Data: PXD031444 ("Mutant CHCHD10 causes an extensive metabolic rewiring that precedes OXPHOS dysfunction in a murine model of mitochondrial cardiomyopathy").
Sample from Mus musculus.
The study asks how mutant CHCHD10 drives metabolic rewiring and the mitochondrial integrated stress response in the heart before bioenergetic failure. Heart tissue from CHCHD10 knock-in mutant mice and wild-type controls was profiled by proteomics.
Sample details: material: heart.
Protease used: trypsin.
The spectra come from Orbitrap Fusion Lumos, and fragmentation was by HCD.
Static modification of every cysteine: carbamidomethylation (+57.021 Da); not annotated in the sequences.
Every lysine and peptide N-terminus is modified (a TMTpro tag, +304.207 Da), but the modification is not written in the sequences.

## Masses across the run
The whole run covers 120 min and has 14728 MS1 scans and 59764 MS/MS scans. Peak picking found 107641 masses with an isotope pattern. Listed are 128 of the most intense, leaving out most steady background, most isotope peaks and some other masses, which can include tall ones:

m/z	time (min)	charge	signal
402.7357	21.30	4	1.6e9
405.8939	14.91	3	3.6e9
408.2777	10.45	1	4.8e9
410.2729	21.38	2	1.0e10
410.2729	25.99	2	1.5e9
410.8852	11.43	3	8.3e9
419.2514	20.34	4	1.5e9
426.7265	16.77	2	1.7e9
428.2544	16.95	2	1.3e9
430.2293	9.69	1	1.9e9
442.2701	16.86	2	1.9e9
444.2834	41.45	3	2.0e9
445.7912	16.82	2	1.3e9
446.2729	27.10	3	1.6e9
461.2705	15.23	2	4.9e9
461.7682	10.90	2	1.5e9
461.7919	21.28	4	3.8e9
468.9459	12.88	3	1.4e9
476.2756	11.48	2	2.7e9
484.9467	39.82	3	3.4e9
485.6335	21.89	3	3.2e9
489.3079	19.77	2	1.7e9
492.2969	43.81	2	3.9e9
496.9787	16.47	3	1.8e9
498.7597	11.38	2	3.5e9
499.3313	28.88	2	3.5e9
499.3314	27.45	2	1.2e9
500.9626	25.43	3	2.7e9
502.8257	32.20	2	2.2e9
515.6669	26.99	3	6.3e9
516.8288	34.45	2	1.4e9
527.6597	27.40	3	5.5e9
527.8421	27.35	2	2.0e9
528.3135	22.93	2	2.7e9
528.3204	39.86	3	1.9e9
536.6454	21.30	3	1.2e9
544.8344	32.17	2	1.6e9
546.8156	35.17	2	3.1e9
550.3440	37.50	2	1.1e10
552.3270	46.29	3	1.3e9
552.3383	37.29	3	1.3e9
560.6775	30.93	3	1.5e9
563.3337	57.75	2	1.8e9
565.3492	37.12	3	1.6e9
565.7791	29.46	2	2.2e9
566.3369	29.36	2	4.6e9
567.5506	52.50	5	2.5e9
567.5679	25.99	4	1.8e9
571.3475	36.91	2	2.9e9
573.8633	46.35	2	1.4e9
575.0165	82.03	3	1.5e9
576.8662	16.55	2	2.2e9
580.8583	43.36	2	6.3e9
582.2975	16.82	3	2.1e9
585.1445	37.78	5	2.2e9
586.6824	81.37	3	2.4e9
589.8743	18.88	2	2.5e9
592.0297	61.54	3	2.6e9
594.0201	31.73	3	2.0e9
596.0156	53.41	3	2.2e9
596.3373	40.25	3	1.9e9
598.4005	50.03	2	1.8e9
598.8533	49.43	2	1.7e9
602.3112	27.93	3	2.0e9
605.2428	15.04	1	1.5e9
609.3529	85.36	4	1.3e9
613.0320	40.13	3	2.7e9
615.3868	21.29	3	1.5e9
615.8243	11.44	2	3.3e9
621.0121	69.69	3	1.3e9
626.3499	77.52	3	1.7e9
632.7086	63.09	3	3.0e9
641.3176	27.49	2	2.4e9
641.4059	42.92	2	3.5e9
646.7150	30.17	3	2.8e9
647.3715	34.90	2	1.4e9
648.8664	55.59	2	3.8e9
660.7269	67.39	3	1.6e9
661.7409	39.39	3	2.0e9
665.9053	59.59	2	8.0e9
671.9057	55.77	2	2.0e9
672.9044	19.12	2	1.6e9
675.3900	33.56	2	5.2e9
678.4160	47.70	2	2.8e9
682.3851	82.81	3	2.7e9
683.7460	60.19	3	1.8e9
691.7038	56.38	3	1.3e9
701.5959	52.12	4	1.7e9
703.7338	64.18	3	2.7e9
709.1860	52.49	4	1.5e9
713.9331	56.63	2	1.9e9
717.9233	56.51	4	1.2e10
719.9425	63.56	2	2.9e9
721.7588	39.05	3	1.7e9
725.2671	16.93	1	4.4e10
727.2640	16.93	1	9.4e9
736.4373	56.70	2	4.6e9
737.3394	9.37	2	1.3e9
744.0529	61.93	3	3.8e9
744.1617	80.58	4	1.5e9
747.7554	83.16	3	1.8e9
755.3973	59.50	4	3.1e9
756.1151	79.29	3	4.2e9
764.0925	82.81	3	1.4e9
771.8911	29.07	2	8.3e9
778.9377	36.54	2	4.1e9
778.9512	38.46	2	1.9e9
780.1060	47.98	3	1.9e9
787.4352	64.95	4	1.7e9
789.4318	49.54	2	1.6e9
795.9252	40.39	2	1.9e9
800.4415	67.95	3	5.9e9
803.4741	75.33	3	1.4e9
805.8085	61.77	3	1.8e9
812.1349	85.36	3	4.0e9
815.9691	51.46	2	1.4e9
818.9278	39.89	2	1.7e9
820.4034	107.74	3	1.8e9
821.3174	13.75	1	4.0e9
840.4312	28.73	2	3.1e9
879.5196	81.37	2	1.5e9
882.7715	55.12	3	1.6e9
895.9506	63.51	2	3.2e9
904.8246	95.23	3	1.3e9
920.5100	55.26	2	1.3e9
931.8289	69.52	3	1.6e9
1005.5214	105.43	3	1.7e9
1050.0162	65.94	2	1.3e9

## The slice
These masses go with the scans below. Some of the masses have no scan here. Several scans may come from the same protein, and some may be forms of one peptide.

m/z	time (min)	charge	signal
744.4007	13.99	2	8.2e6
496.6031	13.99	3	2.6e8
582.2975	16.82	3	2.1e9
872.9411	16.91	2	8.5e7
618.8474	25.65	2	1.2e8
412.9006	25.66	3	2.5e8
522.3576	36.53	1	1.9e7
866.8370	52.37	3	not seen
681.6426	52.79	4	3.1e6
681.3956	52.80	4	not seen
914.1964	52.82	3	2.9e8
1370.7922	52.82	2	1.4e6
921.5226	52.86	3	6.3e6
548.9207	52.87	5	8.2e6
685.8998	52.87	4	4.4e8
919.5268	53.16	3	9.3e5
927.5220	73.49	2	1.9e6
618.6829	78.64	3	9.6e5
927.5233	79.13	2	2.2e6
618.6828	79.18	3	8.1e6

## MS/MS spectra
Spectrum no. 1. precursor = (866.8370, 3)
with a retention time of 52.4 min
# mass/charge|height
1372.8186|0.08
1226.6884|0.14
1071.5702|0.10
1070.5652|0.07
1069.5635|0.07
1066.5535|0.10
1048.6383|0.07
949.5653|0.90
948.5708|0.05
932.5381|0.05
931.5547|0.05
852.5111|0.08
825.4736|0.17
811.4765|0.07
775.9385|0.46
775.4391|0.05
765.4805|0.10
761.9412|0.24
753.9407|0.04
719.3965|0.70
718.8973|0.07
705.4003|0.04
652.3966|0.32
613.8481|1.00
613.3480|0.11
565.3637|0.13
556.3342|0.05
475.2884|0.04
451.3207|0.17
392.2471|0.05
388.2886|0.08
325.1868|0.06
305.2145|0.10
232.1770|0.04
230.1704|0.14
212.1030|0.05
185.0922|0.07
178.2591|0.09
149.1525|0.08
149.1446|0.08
Peak labels: 185.09 -> internal-PS, 212.10 -> internal-PN, 305.21 -> cleaved tag, 325.19 -> internal-PNL, 392.25 -> b1, 451.32 -> y1, 475.29 -> y6 2+, 556.33 -> b5 2+, 565.36 -> y2, 613.85 -> b6 2+, 652.40 -> y3, 719.40 -> b8 2+, 765.48 -> y4, 775.94 -> b9 2+, 825.47 -> b10 2+, 852.51 -> y5, 931.55 -> y6-H2O, 932.54 -> y6-NH3, 949.57 -> y6, 1048.64 -> y7, 1226.69 -> b6, 1372.82 -> y10
Shortlist:
#1 SGTKEDPNLVPSISNK 0.99
Source protein: Cytochrome c oxidase subunit 5B, mitochondrial (Cox5b, P19536)

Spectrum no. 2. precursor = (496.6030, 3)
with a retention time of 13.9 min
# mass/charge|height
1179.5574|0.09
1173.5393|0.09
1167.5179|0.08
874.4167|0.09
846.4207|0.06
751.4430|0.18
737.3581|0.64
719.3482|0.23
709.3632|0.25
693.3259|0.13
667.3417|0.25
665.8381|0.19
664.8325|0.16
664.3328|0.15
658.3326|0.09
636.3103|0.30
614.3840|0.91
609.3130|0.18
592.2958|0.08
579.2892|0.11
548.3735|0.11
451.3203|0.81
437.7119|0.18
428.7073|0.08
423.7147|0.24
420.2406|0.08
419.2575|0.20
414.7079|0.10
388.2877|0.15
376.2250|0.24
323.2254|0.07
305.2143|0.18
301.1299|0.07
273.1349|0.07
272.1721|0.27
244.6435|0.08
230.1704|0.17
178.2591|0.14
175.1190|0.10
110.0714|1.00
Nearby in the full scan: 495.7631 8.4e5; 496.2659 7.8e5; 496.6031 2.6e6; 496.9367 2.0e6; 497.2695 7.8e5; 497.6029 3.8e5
Peak labels: 110.07 -> immonium H, 273.13 -> internal-HY-CO, 301.13 -> internal-HY, 305.21 -> cleaved tag, 376.23 -> y3 2+, 419.26 -> b1, 428.71 -> b5-H2O 2+, 437.71 -> b5 2+, 451.32 -> y1, 579.29 -> b2, 614.38 -> y2, 636.31 -> b3, 709.36 -> a4, 719.35 -> b4-H2O, 737.36 -> b4, 751.44 -> y3, 846.42 -> a5, 874.42 -> b5
Shortlist:
#1 NCGTHYK 0.99
Source protein: Cytochrome c oxidase subunit 5B, mitochondrial (Cox5b, P19536)

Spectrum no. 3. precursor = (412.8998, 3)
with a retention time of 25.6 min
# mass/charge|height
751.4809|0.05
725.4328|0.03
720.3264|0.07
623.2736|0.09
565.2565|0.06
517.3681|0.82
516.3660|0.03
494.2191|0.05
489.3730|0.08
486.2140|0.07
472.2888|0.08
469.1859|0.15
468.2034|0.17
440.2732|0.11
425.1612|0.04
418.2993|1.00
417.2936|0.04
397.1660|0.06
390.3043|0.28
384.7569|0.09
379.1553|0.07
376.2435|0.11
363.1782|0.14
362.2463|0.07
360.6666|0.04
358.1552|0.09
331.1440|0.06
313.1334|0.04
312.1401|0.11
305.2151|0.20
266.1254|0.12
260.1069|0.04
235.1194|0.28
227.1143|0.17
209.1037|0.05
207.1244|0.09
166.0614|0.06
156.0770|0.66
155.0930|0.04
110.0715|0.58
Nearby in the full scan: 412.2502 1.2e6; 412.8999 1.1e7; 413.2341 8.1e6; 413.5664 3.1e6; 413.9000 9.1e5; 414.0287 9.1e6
Peak labels: 110.07 -> immonium H, 156.08 -> y1, 207.12 -> internal-PH-CO, 209.10 -> y2-H2O, 227.11 -> y2, 235.12 -> internal-PH, 260.11 -> internal-QM, 266.13 -> internal-HQ, 305.22 -> cleaved tag, 312.14 -> y5 2+, 331.14 -> internal-QMA, 358.16 -> y3, 360.67 -> y6 2+, 363.18 -> internal-PHQ, 376.24 -> b4 2+, 390.30 -> a1, 397.17 -> internal-HQM, 418.30 -> b1, 440.27 -> b5 2+, 468.20 -> y4-H2O, 469.19 -> y4-NH3, 486.21 -> y4, 489.37 -> a2, 494.22 -> internal-PHQM, 517.37 -> b2, 565.26 -> internal-PHQMA, 623.27 -> y5, 720.33 -> y6, 751.48 -> b4
Shortlist:
#1 LVPHQMAH 0.99
Source protein: Cytochrome c oxidase subunit 5B, mitochondrial (Cox5b, P19536)

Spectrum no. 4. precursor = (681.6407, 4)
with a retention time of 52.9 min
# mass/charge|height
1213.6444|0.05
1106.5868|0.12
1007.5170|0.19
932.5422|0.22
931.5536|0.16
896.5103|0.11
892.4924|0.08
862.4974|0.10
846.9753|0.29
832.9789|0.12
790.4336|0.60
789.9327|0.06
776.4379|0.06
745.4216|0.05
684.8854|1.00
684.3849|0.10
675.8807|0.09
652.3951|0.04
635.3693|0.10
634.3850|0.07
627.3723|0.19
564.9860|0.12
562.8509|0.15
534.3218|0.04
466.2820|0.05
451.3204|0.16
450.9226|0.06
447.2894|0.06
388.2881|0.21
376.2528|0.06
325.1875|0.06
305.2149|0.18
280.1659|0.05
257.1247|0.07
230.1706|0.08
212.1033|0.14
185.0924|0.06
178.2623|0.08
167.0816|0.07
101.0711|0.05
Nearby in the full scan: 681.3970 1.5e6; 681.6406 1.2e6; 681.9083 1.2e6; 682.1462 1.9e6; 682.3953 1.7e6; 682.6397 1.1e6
Peak labels: 167.08 -> internal-PS-H2O, 185.09 -> internal-PS, 212.10 -> internal-PN, 305.21 -> cleaved tag, 325.19 -> internal-PNL, 376.25 -> b1, 447.29 -> b2, 451.32 -> y1, 534.32 -> b3, 562.85 -> b6 2+, 627.37 -> b7 2+, 635.37 -> y3, 675.88 -> b8-H2O 2+, 684.89 -> b8 2+, 790.43 -> b10 2+, 846.98 -> b11 2+, 896.51 -> b12 2+, 932.54 -> y6
Shortlist:
#1 AASGTKEDPNLVPSISN(-17.03)K 0.25
#2 something unlisted 0.75
Source protein: Cytochrome c oxidase subunit 5B, mitochondrial (Cox5b, P19536), if the peptide is right

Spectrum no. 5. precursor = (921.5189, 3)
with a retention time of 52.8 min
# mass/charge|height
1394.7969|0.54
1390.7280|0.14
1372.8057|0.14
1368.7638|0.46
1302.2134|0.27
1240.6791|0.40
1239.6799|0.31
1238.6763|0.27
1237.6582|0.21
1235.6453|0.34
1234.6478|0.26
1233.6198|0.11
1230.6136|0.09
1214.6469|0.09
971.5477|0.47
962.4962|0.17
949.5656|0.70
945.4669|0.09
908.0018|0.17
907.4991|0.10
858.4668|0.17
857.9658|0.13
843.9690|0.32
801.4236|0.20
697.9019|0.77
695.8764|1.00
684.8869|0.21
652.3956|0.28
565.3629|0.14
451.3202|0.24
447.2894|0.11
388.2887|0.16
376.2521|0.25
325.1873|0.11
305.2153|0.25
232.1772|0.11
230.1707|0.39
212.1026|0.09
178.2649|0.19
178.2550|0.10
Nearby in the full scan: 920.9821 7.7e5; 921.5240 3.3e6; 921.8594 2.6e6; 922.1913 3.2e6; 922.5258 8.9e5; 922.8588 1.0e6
Peak labels: no ion series assigned
Shortlist: none found

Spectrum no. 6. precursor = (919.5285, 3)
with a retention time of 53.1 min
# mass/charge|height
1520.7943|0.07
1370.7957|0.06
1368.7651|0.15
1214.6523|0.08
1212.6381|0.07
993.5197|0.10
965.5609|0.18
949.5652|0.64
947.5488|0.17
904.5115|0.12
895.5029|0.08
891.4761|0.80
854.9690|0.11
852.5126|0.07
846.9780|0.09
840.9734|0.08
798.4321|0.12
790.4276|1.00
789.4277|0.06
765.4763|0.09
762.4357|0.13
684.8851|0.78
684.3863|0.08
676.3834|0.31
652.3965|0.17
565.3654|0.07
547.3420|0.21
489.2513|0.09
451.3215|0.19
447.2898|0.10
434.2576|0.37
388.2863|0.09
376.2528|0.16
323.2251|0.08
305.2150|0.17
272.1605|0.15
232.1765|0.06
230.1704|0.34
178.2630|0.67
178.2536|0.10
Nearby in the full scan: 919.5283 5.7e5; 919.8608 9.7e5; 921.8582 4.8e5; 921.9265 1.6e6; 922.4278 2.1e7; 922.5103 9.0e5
Against scan 1, the neutral mass is about 158.07 Da heavier. Recurring here: that scan's y1, y2, y3, y4, y5 and y6. Moved by the same mass, divided by the ion's charge: scan 1's b8 2+ to 798.43 (b10 2+ here), b9 2+ to 854.97 (b11 2+ here), b10 2+ to 904.51 (b12 2+ here).
Peak labels: 305.22 -> cleaved tag, 376.25 -> b1, 447.29 -> b2, 451.32 -> y1, 565.37 -> y2, 652.40 -> y3, 684.89 -> b8 2+, 765.48 -> y4, 789.43 -> b10-H2O 2+, 790.43 -> internal-KEDP(+15.99), 798.43 -> b10 2+, 852.51 -> y5, 854.97 -> b11 2+, 895.50 -> b12-H2O 2+, 904.51 -> b12 2+, 949.57 -> y6, 1368.77 -> b8, 1370.80 -> y10-H2O
Shortlist:
#1 AASGTKEDP(+15.99)NLVPSISNK 0.55
#2 AASGTKEDPNLVP(+15.99)SISNK 0.15
#3 something unlisted 0.30
Too few site-determining ions to place the modification firmly.
Source protein: Cytochrome c oxidase subunit 5B, mitochondrial (Cox5b, P19536), if the peptide is right

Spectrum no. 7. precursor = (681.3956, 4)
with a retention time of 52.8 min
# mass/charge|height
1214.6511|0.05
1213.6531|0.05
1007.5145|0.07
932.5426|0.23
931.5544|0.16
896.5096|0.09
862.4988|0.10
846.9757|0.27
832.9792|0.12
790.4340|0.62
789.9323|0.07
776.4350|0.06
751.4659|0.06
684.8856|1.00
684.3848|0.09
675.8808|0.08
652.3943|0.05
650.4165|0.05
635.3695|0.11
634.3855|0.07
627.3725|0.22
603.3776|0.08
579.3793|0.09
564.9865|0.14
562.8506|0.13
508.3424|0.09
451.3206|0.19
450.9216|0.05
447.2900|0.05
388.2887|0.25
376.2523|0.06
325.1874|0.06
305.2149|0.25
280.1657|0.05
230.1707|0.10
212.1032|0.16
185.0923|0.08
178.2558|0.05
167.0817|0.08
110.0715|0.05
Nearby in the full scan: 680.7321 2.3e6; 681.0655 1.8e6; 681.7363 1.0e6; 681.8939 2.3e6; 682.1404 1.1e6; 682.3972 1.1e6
Peak labels: 167.08 -> internal-PS(-18.01), 212.10 -> internal-PN, 280.17 -> internal-PS(-18.01)I, 305.21 -> cleaved tag, 325.19 -> internal-PNL, 376.25 -> b1, 447.29 -> b2, 451.32 -> y1, 562.85 -> b6 2+, 627.37 -> b7 2+, 634.39 -> y3-H2O, 635.37 -> y3-NH3, 652.39 -> y3, 675.88 -> b8-H2O 2+, 684.89 -> b8 2+, 790.43 -> b10 2+, 846.98 -> b11 2+, 896.51 -> b12 2+, 931.55 -> y6
Shortlist:
#1 AASGTKEDPNLVPS(-18.01)ISNK 0.80
#2 something unlisted 0.20
Source protein: Cytochrome c oxidase subunit 5B, mitochondrial (Cox5b, P19536), if the peptide is right

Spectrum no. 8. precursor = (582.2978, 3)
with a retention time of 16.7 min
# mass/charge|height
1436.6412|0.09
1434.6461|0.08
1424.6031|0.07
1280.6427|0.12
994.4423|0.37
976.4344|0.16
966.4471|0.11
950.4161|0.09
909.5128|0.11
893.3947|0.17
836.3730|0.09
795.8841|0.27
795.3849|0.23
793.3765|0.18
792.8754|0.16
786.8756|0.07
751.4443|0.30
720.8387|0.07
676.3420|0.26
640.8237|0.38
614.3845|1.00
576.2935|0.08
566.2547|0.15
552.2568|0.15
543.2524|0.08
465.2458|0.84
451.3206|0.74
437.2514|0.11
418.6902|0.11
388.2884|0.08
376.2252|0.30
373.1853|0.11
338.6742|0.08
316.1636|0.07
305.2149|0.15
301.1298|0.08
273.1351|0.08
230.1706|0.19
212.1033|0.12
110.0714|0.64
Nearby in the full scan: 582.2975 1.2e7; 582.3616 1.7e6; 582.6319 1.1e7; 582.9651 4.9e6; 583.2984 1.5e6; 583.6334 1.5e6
Against scan 2, this peptide measures about 257.08 Da heavier. The peaks in common include that scan's y1, y2, y3 and y3 2+. Shifted by that mass, divided by the ion's charge: that scan's b1 to 676.34 (b3 here), b2 to 836.37 (b4 here), b3 to 893.39 (b5 here), b4 to 994.44 (b6 here), b5 2+ to 566.25 (b7 2+ here).
Peak labels: 110.07 -> immonium H, 212.10 -> internal-PN, 273.14 -> internal-HY-CO, 301.13 -> internal-HY, 305.21 -> cleaved tag, 376.23 -> y3 2+, 437.25 -> a1, 451.32 -> y1, 465.25 -> b1, 566.25 -> b7 2+, 576.29 -> prec-H2O 3+, 614.38 -> y2, 640.82 -> y8 2+, 676.34 -> b3, 751.44 -> y3, 836.37 -> b4, 893.39 -> b5, 909.51 -> y5, 966.45 -> a6, 976.43 -> b6-H2O, 994.44 -> b6, 1280.64 -> y8
Shortlist:
#1 CPNCGTHYK 0.99
Source protein: Cytochrome c oxidase subunit 5B, mitochondrial (Cox5b, P19536)

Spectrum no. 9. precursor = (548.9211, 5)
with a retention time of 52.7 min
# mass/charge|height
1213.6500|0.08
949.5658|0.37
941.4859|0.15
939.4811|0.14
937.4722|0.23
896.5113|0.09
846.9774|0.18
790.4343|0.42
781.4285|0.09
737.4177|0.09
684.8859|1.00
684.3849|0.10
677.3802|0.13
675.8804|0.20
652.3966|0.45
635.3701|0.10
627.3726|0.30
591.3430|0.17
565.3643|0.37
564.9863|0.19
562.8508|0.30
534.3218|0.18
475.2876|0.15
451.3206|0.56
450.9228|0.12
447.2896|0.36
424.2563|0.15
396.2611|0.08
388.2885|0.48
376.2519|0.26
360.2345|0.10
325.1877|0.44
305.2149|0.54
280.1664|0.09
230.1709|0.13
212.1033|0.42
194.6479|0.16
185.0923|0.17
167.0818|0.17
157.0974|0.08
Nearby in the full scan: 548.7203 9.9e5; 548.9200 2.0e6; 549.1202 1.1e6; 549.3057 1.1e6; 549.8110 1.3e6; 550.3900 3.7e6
Compared with scan 1, this peptide measures about 142.08 Da heavier. Recurring here: that scan's y1, y2, y3, y6 and y6 2+. Shifted by that mass, divided by the ion's charge: scan 1's b1 to 534.32 (b3 here), b5 2+ to 627.37 (b7 2+ here), b6 2+ to 684.89 (b8 2+ here), b8 2+ to 790.43 (b10 2+ here), b9 2+ to 846.98 (b11 2+ here).
Peak labels: 157.10 -> internal-PS-CO, 167.08 -> internal-PS-H2O, 185.09 -> internal-PS, 212.10 -> internal-PN, 305.21 -> cleaved tag, 325.19 -> internal-PNL, 376.25 -> b1, 424.26 -> internal-PNLV, 447.29 -> b2, 451.32 -> y1, 475.29 -> y6 2+, 534.32 -> b3, 562.85 -> b6 2+, 565.36 -> y2, 591.34 -> b4, 627.37 -> b7 2+, 635.37 -> y3-NH3, 652.40 -> y3, 675.88 -> b8-H2O 2+, 677.38 -> internal-KED, 684.89 -> b8 2+, 781.43 -> b10-H2O 2+, 790.43 -> b10 2+, 846.98 -> b11 2+, 896.51 -> b12 2+, 949.57 -> y6
Shortlist:
#1 AASGTKEDPNLVPSISNK 0.99
Source protein: Cytochrome c oxidase subunit 5B, mitochondrial (Cox5b, P19536)

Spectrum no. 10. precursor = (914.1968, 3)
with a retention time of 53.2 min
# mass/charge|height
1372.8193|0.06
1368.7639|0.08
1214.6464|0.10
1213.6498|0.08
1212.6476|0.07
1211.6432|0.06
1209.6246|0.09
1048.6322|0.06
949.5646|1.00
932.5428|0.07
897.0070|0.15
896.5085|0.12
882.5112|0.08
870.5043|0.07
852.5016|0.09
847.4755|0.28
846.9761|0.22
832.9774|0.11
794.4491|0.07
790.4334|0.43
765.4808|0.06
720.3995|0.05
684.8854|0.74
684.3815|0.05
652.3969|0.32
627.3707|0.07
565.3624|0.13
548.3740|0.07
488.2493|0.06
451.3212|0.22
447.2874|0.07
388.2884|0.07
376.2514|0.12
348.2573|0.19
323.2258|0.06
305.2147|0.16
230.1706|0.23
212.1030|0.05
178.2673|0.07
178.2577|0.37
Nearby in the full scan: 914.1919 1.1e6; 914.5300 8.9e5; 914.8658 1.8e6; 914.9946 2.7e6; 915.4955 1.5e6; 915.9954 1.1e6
The same neutral mass as scan 9, at another charge and at about the same time. Shared peaks include that scan's b8 2+, b10 2+, b11 2+, b12 2+, y1, y2, y3 and y6.
Peak labels: 212.10 -> internal-PN, 305.21 -> cleaved tag, 348.26 -> a1, 376.25 -> b1, 447.29 -> b2, 451.32 -> y1, 565.36 -> y2, 627.37 -> b7 2+, 652.40 -> y3, 684.89 -> b8 2+, 765.48 -> y4, 790.43 -> b10 2+, 846.98 -> b11 2+, 847.48 -> b11 2+ isotope, 896.51 -> b12 2+, 897.01 -> b12 2+ isotope, 932.54 -> y6-NH3, 949.56 -> y6, 1048.63 -> y7, 1368.76 -> b8, 1372.82 -> y10
Shortlist:
#1 AASGTKEDPNLVPSISNK 0.99
Source protein: Cytochrome c oxidase subunit 5B, mitochondrial (Cox5b, P19536)

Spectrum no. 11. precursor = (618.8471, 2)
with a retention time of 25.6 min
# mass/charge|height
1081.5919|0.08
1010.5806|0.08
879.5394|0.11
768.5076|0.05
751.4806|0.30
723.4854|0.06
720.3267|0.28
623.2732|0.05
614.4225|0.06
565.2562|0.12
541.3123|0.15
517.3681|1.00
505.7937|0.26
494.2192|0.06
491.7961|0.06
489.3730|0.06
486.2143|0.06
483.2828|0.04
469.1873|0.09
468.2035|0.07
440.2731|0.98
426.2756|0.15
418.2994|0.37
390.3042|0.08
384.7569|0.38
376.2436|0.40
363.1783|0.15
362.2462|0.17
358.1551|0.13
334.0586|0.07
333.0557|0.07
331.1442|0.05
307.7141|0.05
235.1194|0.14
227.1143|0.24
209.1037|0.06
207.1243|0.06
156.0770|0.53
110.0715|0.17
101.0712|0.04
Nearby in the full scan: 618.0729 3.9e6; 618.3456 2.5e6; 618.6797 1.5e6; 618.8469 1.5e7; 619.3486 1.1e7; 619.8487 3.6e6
The same neutral mass as scan 3, in a different charge state and at about the same time. Shared peaks include that scan's b4 2+, b5 2+, y1, y2, y3, y4, y5 and y6.
Peak labels: 101.07 -> immonium Q, 110.07 -> immonium H, 156.08 -> y1, 207.12 -> internal-PH-CO, 209.10 -> y2-H2O, 227.11 -> y2, 235.12 -> internal-PH, 331.14 -> internal-QMA, 358.16 -> y3, 363.18 -> internal-PHQ, 376.24 -> b4 2+, 390.30 -> a1, 418.30 -> b1, 440.27 -> b5 2+, 468.20 -> y4-H2O, 469.19 -> y4-NH3, 486.21 -> y4, 489.37 -> a2, 494.22 -> internal-PHQM, 505.79 -> b6 2+, 517.37 -> b2, 541.31 -> b7 2+, 565.26 -> internal-PHQMA, 614.42 -> b3, 623.27 -> y5, 720.33 -> y6, 723.49 -> a4, 751.48 -> b4, 879.54 -> b5, 1010.58 -> b6
Shortlist:
#1 LVPHQMAH 0.99
Source protein: Cytochrome c oxidase subunit 5B, mitochondrial (Cox5b, P19536)

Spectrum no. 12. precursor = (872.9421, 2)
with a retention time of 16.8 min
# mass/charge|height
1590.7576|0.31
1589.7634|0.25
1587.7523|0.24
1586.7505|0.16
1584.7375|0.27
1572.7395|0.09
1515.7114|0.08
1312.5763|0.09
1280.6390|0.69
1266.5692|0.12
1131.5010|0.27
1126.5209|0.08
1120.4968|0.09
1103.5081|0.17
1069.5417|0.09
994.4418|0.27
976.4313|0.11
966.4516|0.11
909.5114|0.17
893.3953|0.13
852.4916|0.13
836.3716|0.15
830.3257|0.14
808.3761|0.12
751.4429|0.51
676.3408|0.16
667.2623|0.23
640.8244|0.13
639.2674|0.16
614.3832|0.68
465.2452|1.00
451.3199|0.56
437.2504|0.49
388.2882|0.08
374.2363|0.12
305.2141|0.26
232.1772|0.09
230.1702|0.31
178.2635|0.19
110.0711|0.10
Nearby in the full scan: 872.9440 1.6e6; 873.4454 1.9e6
Same neutral mass as scan 8, at another charge and at about the same time. Shared peaks include that scan's b5, b6, y1, y2, y3, y5, y8 and y8 2+.
Peak labels: 110.07 -> immonium H, 305.21 -> cleaved tag, 437.25 -> a1, 451.32 -> y1, 465.25 -> b1, 614.38 -> y2, 639.27 -> b8-NH3 2+, 640.82 -> y8 2+, 667.26 -> internal-PNCGTH, 676.34 -> b3, 751.44 -> y3, 808.38 -> a4, 836.37 -> b4, 852.49 -> y4, 893.40 -> b5, 909.51 -> y5, 966.45 -> a6, 976.43 -> b6-H2O, 994.44 -> b6, 1069.54 -> y6, 1103.51 -> a7, 1131.50 -> b7, 1280.64 -> y8
Shortlist:
#1 CPNCGTHYK 0.99
Source protein: Cytochrome c oxidase subunit 5B, mitochondrial (Cox5b, P19536)

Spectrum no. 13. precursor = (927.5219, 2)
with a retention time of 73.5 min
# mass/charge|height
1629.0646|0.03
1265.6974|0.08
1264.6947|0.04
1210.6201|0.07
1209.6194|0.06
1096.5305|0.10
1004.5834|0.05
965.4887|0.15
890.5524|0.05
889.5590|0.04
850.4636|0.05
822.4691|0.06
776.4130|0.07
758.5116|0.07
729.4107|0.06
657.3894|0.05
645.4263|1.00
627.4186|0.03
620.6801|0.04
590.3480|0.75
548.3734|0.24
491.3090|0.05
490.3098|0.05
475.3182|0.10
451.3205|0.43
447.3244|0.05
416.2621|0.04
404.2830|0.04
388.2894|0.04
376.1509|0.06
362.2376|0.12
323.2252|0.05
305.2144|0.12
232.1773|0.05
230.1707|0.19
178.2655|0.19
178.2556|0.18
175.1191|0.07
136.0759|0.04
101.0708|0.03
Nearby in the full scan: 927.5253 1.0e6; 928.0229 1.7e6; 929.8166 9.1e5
Peak labels: 136.08 -> immonium Y, 305.21 -> cleaved tag, 362.24 -> b1, 376.15 -> internal-DPY, 447.32 -> a2, 451.32 -> y1, 475.32 -> b2, 548.37 -> y2, 590.35 -> b3, 627.42 -> y3-H2O, 645.43 -> y3, 758.51 -> y4, 822.47 -> a5, 850.46 -> b5, 889.56 -> y5, 965.49 -> b6, 1004.58 -> y6, 1096.53 -> b7, 1209.62 -> b8, 1210.62 -> b8 isotope, 1264.69 -> y8
Shortlist:
#1 GLDPYN(+0.98)MLPPK 0.99
Source protein: Cytochrome c oxidase subunit 5B, mitochondrial (Cox5b, P19536)

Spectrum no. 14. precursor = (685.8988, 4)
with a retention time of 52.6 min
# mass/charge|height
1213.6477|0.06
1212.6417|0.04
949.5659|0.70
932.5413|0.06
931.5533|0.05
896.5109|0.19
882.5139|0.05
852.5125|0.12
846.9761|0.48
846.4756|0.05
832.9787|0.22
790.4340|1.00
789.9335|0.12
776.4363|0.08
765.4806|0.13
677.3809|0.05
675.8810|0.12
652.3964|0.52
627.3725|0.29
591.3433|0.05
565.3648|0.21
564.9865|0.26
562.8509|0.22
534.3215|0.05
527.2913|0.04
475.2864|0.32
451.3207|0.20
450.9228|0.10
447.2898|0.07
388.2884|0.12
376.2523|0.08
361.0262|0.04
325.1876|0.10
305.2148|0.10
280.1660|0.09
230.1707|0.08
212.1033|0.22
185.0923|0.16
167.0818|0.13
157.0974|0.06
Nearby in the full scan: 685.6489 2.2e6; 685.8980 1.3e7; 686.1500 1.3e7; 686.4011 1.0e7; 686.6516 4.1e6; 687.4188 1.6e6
Same neutral mass as scan 10, at another charge. Recurring here: scan 10's b10 2+, b11 2+, b12 2+, y1, y2, y3, y4 and y6.
Peak labels: 157.10 -> internal-PS-CO, 167.08 -> internal-PS-H2O, 185.09 -> internal-PS, 212.10 -> internal-PN, 305.21 -> cleaved tag, 325.19 -> internal-PNL, 376.25 -> b1, 447.29 -> b2, 451.32 -> y1, 475.29 -> y6 2+, 534.32 -> b3, 562.85 -> b6 2+, 565.36 -> y2, 591.34 -> b4, 627.37 -> b7 2+, 652.40 -> y3, 675.88 -> b8-H2O 2+, 677.38 -> internal-KED, 765.48 -> y4, 790.43 -> b10 2+, 846.98 -> b11 2+, 852.51 -> y5, 896.51 -> b12 2+, 931.55 -> y6-H2O, 932.54 -> y6-NH3, 949.57 -> y6
Shortlist:
#1 AASGTKEDPNLVPSISNK 0.99
Source protein: Cytochrome c oxidase subunit 5B, mitochondrial (Cox5b, P19536)

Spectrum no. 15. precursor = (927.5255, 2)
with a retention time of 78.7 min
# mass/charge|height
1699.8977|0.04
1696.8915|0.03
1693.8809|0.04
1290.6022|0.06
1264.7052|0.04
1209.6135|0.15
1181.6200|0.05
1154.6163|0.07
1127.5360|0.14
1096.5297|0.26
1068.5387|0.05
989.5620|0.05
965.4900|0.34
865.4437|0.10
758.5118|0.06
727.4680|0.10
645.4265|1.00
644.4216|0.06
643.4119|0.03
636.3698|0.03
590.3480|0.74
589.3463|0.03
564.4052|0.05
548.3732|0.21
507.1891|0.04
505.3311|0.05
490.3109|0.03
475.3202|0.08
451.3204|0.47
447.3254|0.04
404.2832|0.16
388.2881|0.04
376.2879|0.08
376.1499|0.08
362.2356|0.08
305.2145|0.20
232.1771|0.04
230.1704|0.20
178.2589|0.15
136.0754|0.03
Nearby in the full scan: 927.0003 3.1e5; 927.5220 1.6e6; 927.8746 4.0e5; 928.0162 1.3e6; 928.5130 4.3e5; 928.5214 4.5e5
Same precursor as scan 13, but 5 min later. The peaks in common include scan 13's b6, b7, b8, y1, y2, y3, y4 and y8.
Peak labels: 136.08 -> immonium Y, 305.21 -> cleaved tag, 362.24 -> b1, 376.15 -> internal-DPY, 447.33 -> a2, 451.32 -> y1, 475.32 -> b2, 507.19 -> internal-PYN(+0.98)M, 548.37 -> y2, 590.35 -> b3, 645.43 -> y3, 758.51 -> y4, 965.49 -> b6, 1068.54 -> a7, 1096.53 -> b7, 1181.62 -> a8, 1209.61 -> b8, 1264.71 -> y8
Shortlist:
#1 GLDPYN(+0.98)MLPPK 0.95
Source protein: Cytochrome c oxidase subunit 5B, mitochondrial (Cox5b, P19536)

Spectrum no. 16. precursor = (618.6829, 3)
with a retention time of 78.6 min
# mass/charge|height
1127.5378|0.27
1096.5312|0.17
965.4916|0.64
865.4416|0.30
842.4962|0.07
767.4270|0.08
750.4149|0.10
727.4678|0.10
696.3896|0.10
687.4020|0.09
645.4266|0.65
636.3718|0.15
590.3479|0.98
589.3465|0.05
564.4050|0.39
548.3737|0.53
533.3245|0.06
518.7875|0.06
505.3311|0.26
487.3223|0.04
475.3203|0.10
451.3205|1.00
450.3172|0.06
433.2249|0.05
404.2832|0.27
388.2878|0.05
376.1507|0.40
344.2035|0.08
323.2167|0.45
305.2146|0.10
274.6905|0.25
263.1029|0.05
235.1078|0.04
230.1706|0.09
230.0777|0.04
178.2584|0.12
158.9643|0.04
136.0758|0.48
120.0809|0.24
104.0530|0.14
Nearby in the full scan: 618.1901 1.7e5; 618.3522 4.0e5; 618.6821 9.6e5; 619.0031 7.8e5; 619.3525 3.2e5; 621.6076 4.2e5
The same neutral mass as scan 13, at another charge, but 5 min later. The peaks in common include scan 13's b2, b3, b6, b7, y1, y2 and y3.
Peak labels: 104.05 -> immonium M, 136.08 -> immonium Y, 274.69 -> y2 2+, 305.21 -> cleaved tag, 323.22 -> y3 2+, 376.15 -> internal-DPY, 451.32 -> y1, 475.32 -> b2, 548.37 -> y2, 590.35 -> b3, 645.43 -> y3, 687.40 -> b4, 965.49 -> b6, 1096.53 -> b7
Shortlist:
#1 GLDPYN(+0.98)MLPPK 0.98
Source protein: Cytochrome c oxidase subunit 5B, mitochondrial (Cox5b, P19536)

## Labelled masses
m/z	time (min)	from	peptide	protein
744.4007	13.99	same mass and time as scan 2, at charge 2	NCGTHYK	Cox5b
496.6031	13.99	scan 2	NCGTHYK	Cox5b
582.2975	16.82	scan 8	CPNCGTHYK	Cox5b
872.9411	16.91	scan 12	CPNCGTHYK	Cox5b
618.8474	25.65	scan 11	LVPHQMAH	Cox5b
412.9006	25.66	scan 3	LVPHQMAH	Cox5b
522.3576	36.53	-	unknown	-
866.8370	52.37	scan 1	SGTKEDPNLVPSISNK	Cox5b
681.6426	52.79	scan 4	AASGTKEDPNLVPSISN(-17.03)K (only a guess)	Cox5b, if the peptide is right
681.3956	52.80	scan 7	AASGTKEDPNLVPS(-18.01)ISNK (uncertain)	Cox5b, if the peptide is right
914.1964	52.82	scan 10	AASGTKEDPNLVPSISNK	Cox5b
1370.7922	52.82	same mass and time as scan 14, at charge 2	AASGTKEDPNLVPSISNK	Cox5b
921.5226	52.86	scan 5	unknown	-
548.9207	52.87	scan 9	AASGTKEDPNLVPSISNK	Cox5b
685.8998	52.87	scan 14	AASGTKEDPNLVPSISNK	Cox5b
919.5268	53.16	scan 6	AASGTKEDP(+15.99)NLVPSISNK (uncertain)	Cox5b, if the peptide is right
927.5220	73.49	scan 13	GLDPYN(+0.98)MLPPK	Cox5b
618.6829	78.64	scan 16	GLDPYN(+0.98)MLPPK	Cox5b
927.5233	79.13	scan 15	GLDPYN(+0.98)MLPPK	Cox5b
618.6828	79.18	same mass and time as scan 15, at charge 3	GLDPYN(+0.98)MLPPK	Cox5b

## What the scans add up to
- Scans 1, 2, 3, 8, 9, 10, 11, 12, 13, 14, 15 and 16: 6 peptides of Cytochrome c oxidase subunit 5B, mitochondrial (Cox5b, P19536). These scans cover residues 57-85 and 112-128 of its 128 residues. Scans 4, 6 and 7 may belong here too.